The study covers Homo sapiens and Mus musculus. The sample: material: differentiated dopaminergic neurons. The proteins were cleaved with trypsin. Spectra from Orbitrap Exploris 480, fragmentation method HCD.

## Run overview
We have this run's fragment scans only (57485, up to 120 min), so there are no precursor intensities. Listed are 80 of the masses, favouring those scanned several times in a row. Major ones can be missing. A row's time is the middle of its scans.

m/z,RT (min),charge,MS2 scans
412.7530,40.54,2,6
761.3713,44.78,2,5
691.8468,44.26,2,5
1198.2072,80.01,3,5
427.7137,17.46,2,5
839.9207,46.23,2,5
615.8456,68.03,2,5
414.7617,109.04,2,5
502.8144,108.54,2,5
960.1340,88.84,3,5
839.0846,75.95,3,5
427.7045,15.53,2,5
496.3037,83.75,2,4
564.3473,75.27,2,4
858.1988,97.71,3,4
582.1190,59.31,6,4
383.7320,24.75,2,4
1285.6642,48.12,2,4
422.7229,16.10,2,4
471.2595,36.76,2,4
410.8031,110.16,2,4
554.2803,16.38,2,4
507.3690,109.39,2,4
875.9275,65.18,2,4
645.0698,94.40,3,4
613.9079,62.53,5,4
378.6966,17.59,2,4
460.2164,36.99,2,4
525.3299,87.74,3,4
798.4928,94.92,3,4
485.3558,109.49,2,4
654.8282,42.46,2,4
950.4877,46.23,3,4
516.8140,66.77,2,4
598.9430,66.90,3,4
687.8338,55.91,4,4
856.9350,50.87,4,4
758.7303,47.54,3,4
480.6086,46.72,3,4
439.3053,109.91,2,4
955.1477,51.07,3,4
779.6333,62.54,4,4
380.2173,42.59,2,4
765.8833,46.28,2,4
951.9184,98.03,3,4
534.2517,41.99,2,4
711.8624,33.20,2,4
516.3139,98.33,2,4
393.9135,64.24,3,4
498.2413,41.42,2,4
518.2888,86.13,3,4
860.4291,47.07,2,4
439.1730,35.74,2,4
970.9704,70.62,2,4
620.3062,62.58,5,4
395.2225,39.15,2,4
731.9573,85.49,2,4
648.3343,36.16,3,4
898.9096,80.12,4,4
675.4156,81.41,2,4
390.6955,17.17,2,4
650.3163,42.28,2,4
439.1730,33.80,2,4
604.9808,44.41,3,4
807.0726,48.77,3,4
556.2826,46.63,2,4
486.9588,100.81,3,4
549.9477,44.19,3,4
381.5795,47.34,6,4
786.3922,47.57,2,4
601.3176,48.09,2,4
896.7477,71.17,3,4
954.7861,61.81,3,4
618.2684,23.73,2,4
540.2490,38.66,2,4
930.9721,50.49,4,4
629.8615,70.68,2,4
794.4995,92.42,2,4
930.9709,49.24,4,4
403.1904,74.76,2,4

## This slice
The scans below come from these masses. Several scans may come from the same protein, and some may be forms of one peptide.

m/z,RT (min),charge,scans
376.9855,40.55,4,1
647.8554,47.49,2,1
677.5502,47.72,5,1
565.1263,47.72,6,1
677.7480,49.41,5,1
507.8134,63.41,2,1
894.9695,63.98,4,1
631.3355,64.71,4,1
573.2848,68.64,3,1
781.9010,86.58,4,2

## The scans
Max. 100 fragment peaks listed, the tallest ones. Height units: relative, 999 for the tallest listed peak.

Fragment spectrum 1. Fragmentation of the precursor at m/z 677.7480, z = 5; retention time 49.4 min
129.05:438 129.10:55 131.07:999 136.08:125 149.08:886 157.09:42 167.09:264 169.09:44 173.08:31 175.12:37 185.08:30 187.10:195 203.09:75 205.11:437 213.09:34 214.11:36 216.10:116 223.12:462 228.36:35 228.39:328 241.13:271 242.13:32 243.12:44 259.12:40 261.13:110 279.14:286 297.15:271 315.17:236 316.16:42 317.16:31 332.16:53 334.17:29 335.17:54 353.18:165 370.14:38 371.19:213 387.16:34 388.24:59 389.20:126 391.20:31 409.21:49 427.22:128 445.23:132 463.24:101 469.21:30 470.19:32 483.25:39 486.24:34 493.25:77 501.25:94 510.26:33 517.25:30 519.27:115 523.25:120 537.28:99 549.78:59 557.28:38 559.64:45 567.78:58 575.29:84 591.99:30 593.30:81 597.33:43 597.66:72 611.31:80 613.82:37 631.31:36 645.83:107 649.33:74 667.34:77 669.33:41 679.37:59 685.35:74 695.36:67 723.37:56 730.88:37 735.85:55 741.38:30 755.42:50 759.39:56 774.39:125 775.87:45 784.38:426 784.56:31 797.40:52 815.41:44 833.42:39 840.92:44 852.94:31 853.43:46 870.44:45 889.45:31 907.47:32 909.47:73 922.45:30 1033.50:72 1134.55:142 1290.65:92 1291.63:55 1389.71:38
Fragment matches: 175.12 is y1 +R, 388.24 is y3 +GR, 493.25 is y9^2+, 549.78 is y10^2+ +I, 613.82 is y11^2+ +Q, 735.85 is y13^2+ +DE, 784.38 is y14^2+ +P, 523.25 is y14^3+, 840.92 is y15^2+ +I, 922.45 is y16^2+ +Y, 852.94 is b15^2+, 669.33 is y12-18^2+, 775.87 is y14-17^2+, 774.39 is b7-18, 136.08 is imm(Y)
Best hit: LNGHQLENHALKVSYIPDEQIAQGPEN[+0.9840]GRR 0.80; alternatively LNGHQLENHALKVSYIPDEQIAQ[+0.9840]GPENGRR 0.05
Localization is not certain.

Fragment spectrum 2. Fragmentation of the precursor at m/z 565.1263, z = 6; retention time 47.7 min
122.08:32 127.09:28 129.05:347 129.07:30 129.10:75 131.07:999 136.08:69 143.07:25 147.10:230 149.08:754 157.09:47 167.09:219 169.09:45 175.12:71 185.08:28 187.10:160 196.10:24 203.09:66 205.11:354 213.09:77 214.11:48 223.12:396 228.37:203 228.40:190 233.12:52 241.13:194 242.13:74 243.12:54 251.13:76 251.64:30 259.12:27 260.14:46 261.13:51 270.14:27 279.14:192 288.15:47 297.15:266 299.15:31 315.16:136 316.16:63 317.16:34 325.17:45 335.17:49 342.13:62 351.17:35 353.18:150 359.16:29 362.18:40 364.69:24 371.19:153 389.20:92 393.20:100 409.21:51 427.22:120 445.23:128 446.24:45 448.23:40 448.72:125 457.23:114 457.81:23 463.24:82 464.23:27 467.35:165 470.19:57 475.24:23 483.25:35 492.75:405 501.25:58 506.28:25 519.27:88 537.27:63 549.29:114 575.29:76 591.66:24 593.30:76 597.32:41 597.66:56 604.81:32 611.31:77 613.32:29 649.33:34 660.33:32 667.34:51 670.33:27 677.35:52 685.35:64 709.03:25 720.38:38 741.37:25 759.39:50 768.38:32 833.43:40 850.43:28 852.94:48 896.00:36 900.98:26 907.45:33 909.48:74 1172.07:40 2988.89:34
Fragment matches: 175.12 is y1 +R, 251.64 is y4^2+ +NGR, 316.16 is y5^2+ +E, 364.69 is y6^2+ +P, 393.20 is y7^2+ +G, 457.23 is y8^2+ +Q, 492.75 is y9^2+ +A, 549.29 is y10^2+ +I, 613.32 is y11^2+ +Q, 852.94 is b15^2+, 909.48 is b16^2+ +I, 677.35 is b18^3+ +PD, 720.38 is b19^3+ +E, 768.38 is y7-17, 448.23 is y8-18^2+, 448.72 is y8-17^2+, 604.81 is y11-17^2+, 900.98 is b16-17^2+, 136.08 is imm(Y)
Best hit: LNGHQLENHALKVSYIPDEQIAQGPENGRR via the M+2 peak 0.90

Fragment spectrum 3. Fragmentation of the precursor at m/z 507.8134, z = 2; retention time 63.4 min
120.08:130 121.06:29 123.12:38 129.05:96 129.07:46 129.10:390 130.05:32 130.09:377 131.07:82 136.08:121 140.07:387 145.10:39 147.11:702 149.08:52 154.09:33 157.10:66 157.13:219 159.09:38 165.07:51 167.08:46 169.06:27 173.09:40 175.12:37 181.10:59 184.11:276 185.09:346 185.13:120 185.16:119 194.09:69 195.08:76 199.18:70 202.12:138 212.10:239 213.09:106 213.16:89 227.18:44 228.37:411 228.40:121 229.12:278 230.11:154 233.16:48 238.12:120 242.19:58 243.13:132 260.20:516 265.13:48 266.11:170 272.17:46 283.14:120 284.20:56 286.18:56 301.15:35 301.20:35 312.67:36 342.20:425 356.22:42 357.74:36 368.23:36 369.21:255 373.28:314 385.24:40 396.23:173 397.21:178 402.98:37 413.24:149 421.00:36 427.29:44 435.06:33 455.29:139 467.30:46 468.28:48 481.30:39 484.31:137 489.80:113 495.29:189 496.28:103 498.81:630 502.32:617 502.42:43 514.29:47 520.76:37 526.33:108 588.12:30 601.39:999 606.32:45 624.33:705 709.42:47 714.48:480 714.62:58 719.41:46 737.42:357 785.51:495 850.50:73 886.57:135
Fragment matches: 147.11 is y1 +K, 260.20 is y2 +L, 373.28 is y3 +L, 502.32 is y4 +E, 601.39 is y5 +V, 301.20 is y5^2+, 714.48 is y6 +L, 357.74 is y6^2+, 785.51 is y7 +A, 886.57 is y8 +T, 230.11 is b2 +QT, 301.15 is b3 +A, 129.10 is y1-18, 130.09 is y1-17, 242.19 is y2-18, 484.31 is y4-18, 212.10 is b2-18, 213.09 is b2-17, 283.14 is b3-18, 396.23 is b4-18, 397.21 is b4-17, 495.29 is b5-18, 496.28 is b5-17, 624.33 is b6-18, 737.42 is b7-18, 850.50 is b8-18, 202.12 is a2, 498.81 is parent-18^2+, 145.10 is internal TA-28, 157.13 is internal AL-28, 173.09 is internal TA, 185.13 is internal AL, 185.16 is internal LV-28, 199.18 is internal LL-28, 213.16 is internal LV, 227.18 is internal LL, 229.12 is internal VE, 243.13 is internal EL, 284.20 is internal ALV, 286.18 is internal TAL, 342.20 is internal LVE, 356.22 is internal ELL, 413.24 is internal ALVE, 455.29 is internal LVEL
Best hit: QTALVELLK 0.99

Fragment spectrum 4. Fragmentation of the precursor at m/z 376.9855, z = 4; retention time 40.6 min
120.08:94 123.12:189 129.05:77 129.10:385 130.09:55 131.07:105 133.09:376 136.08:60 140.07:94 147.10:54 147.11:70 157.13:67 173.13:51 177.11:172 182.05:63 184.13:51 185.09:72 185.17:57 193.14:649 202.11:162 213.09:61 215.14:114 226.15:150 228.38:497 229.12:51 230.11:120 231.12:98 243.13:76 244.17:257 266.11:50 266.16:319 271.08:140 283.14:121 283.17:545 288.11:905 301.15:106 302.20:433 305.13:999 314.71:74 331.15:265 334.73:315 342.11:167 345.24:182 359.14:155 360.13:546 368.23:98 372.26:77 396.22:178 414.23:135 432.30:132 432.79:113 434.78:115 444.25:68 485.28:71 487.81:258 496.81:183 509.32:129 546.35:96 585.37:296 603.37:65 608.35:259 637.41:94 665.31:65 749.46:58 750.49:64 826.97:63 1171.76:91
Against scan 3, this peptide measures about 490.30 Da heavier. Recurring here: that scan's b2, b3 and y1. Moved by the same mass, divided by the ion's charge: that scan's y5^2+ to 546.35 (y9^2+ here).
Fragment matches: 147.11 is y1 +K, 244.17 is y2 +P, 372.26 is y3 +K, 509.32 is y4 +H, 637.41 is y5 +K, 432.30 is y7^2+ +LL, 496.81 is y8^2+ +E, 546.35 is y9^2+ +V, 230.11 is b2 +QT, 301.15 is b3 +A, 414.23 is b4 +L, 129.10 is y1-18, 130.09 is y1-17, 226.15 is y2-18, 487.81 is y8-18^2+, 213.09 is b2-17, 283.14 is b3-18, 396.22 is b4-18
Best hit: QTALVELLKHKPK 0.99

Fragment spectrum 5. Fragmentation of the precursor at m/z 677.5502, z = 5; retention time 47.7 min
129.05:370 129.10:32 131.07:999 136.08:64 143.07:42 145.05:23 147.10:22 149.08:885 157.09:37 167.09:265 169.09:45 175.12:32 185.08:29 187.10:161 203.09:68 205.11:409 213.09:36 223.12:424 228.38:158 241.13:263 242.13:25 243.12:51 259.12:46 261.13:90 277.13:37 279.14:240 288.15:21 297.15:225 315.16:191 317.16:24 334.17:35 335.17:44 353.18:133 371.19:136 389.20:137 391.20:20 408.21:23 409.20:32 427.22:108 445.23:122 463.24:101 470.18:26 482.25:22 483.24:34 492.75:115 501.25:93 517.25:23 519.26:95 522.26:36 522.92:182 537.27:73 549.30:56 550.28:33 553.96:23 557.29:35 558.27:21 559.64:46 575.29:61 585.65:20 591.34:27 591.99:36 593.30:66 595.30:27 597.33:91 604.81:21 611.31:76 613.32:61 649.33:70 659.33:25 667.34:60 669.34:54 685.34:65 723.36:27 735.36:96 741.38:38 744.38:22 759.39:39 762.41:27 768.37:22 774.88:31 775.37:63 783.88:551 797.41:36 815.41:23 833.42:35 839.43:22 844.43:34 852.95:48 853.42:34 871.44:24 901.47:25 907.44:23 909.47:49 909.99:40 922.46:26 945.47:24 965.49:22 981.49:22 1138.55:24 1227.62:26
Fragment matches: 175.12 is y1 +R, 492.75 is y9^2+, 549.30 is y10^2+ +I, 613.32 is y11^2+ +Q, 735.36 is y13^2+ +DE, 783.88 is y14^2+ +P, 522.92 is y14^3+, 965.49 is y17^2+ +SYI, 945.47 is y25^3+, 522.26 is b9^2+, 1227.62 is b11 +AL, 852.95 is b15^2+, 909.47 is b16^2+ +I, 768.37 is y7-17, 604.81 is y11-17^2+, 669.34 is y12-17^2+, 774.88 is y14-18^2+, 775.37 is b7-17, 762.41 is b14-18^2+, 844.43 is b15-17^2+, 136.08 is imm(Y)
Best hit: LNGHQLENHALKVSYIPDEQIAQGPENGRR 0.90

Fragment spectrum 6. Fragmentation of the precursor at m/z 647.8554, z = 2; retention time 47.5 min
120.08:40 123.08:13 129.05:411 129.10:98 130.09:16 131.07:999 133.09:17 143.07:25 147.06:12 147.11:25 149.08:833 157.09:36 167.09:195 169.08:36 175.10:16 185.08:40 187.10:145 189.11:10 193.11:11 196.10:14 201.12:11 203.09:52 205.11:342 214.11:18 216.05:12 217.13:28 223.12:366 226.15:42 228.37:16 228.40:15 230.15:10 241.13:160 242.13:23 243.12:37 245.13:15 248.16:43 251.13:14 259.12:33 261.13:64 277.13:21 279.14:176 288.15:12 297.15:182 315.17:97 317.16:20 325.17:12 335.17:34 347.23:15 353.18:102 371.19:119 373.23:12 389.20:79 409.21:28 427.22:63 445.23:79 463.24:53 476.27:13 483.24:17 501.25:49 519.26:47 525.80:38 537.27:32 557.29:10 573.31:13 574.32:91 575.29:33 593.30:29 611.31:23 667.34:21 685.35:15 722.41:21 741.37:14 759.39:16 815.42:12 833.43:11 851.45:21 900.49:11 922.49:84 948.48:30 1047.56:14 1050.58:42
Fragment matches: 147.11 is y1 +K, 248.16 is y2 +T, 347.23 is y3 +V, 476.27 is y4 +E, 722.41 is y6 +FV, 851.45 is y7 +E, 922.49 is y8 +A, 1050.58 is y9 +K, 525.80 is y9^2+, 574.32 is y10^2+ +P, 245.13 is b2 +FP, 373.23 is b3 +K, 573.31 is b5 +AE, 948.48 is b8 +FVE, 1047.56 is b9 +V, 129.10 is y1-18, 130.09 is y1-17, 230.15 is y2-18, 833.43 is y7-18, 217.13 is a2, 120.08 is imm(F)
Best hit: FPKAEFVEVTK 0.90

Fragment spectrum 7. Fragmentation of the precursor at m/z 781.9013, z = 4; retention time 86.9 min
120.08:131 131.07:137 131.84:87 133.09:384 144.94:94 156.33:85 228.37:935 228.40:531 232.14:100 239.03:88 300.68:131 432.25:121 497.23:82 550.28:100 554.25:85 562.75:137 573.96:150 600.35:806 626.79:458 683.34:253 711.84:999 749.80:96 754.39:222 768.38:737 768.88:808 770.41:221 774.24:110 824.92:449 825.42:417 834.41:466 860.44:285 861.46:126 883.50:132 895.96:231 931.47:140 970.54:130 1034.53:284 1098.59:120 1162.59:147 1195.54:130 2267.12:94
Fragment matches: 232.14 is y2 +GR, 432.25 is y4 +SL, 600.35 is y6 +PA, 300.68 is y6^2+, 834.41 is y8 +SM[+15.9949], 1034.53 is y10 +SL, 1162.59 is y11 +Q, 562.75 is b11^2+, 1195.54 is b12 +A, 626.79 is b13^2+ +G, 683.34 is b14^2+ +I, 711.84 is b15^2+ +G, 768.38 is b16^2+ +L, 824.92 is b17^2+ +L, 550.28 is b17^3+, 860.44 is b18^2+ +A, 573.96 is b18^3+, 895.96 is b19^2+ +A, 931.47 is b20^2+ +A, 770.41 is y8-64, 883.50 is y9-64, 970.54 is y10-64, 1098.59 is y11-64, 554.25 is b11-17^2+, 768.88 is b16^2+ isotope
Best hit: DSQGHGRDLSAAGIGLLAAATQSLSM[+15.9949]PASLGR 0.99

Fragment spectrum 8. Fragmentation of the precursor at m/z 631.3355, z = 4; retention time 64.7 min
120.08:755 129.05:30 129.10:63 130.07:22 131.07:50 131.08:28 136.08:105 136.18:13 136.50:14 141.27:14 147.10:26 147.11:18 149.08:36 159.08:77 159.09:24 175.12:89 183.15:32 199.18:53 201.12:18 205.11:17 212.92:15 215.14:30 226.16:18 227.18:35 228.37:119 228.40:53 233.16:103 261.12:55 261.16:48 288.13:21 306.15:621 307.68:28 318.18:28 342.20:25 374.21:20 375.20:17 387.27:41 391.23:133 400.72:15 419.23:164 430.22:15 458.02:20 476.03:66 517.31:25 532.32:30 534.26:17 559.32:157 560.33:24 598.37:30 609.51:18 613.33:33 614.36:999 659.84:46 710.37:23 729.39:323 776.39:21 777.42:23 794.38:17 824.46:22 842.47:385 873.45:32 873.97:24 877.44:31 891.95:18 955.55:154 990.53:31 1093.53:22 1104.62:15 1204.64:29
Fragment matches: 175.12 is y1 +R, 387.27 is y3 +LV, 559.32 is y5 +GD, 777.42 is y7 +FA, 1093.53 is y10 +DSN, 659.84 is y12^2+ +PK, 710.37 is y13^2+ +T, 873.97 is y16^2+ +TLL, 613.33 is b7, 776.39 is b8 +Y, 877.44 is b9 +T, 990.53 is b10 +L, 1204.64 is b12 +LT, 873.45 is b17^2+, 430.22 is b9-18^2+, 120.08 is imm(F), 136.08 is imm(Y)
Best hit: AGEKGVAYTLLTPKDSNFAGDLVR 0.90

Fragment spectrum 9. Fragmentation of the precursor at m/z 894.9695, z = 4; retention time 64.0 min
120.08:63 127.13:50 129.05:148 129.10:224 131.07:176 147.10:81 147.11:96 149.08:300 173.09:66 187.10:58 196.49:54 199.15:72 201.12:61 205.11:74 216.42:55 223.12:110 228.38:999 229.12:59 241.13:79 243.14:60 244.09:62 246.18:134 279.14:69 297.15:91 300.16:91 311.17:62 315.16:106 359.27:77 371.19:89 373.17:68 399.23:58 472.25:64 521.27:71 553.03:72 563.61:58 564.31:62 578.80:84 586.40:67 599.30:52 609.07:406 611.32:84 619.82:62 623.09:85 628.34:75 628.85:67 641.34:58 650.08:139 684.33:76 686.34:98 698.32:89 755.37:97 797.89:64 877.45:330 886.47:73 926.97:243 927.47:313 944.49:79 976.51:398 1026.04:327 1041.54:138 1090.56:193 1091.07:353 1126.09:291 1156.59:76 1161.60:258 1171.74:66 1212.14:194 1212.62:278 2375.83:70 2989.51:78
Fragment matches: 147.11 is y1 +K, 246.18 is y2 +V, 359.27 is y3 +I, 586.40 is y5 +QV, 944.49 is y8 +END, 1156.59 is y10 +PD, 578.80 is y10^2+, 877.45 is y15^2+, 926.97 is y16^2+ +V, 976.51 is y17^2+ +V, 1026.04 is y18^2+ +V, 1090.56 is y19^2+ +E, 1126.09 is y20^2+ +A, 1161.60 is y21^2+ +A, 1212.14 is y22^2+ +T, 243.14 is b3 +GGK, 686.34 is b7, 1041.54 is b10 +LQN, 521.27 is b10^2+, 628.34 is b12^2+ +LT, 129.10 is y1-18, 399.23 is y7-18^2+, 927.47 is y8-17, 619.82 is b12-17^2+, 755.37 is b15-17^2+, 173.09 is internal TA, 199.15 is internal VV, 201.12 is internal TV, 229.12 is internal EV, 244.09 is internal NE, 300.16 is internal AEV, 315.16 is internal TVN, 371.19 is internal ELQ, 373.17 is internal TAAE, 1091.07 is y19^2+ isotope
Best hit: GGKTVNELQNLTAAEVVVPRDQTPDENDQVIVK 0.99

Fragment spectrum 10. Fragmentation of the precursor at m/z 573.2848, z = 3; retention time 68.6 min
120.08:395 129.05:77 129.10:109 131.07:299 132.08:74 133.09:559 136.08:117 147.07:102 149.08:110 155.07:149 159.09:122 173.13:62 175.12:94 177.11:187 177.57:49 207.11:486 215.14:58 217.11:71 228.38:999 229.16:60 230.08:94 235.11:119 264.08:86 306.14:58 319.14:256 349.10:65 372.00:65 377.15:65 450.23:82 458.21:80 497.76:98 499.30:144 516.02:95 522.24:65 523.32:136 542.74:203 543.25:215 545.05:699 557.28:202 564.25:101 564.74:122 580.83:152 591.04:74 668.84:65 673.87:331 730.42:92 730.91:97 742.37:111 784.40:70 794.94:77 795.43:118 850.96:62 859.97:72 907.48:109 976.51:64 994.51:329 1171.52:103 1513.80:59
Fragment matches: 175.12 is y1 +R, 450.23 is y4 +TSS, 907.48 is y8, 994.51 is y9 +S, 497.76 is y9^2+, 668.84 is y12^2+ +DNI, 742.37 is y13^2+ +F, 235.11 is b2 +SF, 217.11 is y4-17^2+, 976.51 is y9-18, 207.11 is a2, 377.15 is internal FDN, 120.08 is imm(F)
Best hit: SFFDNISSELKTSSR 0.90

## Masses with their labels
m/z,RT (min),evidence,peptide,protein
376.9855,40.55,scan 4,QTALVELLKHKPK,"ALB of Bos taurus, a contaminant"
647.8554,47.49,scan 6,FPKAEFVEVTK,"ALB of Bos taurus, a contaminant"
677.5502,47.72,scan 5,LNGHQLENHALKVSYIPDEQIAQGPENGRR,IGF2BP1
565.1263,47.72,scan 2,LNGHQLENHALKVSYIPDEQIAQGPENGRR via the M+2 peak,IGF2BP1
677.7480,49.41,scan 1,LNGHQLENHALKVSYIPDEQIAQGPEN[+0.9840]GRR (site uncertain),IGF2BP1
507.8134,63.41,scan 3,QTALVELLK,"ALB of Bos taurus, a contaminant"
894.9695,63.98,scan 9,GGKTVNELQNLTAAEVVVPRDQTPDENDQVIVK,IGF2BP1
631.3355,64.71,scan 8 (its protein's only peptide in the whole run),AGEKGVAYTLLTPKDSNFAGDLVR,DDX42 (rests on one peptide)
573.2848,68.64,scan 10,SFFDNISSELKTSSR,LSM14B
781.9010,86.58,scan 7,DSQGHGRDLSAAGIGLLAAATQSLSM[+15.9949]PASLGR,MATR3

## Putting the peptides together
- Scans 1, 2, 5 and 9: 2 peptides of Insulin-like growth factor 2 mRNA-binding protein 1 (IGF2BP1, Q9NZI8). These scans cover residues 139-168 and 506-538 of its 577 residues.
- Scans 3, 4 and 6: 3 peptides of Albumin (ALB, P02769, Bos taurus), a common contaminant. These scans cover residues 246-256 and 549-561 of its 607 residues.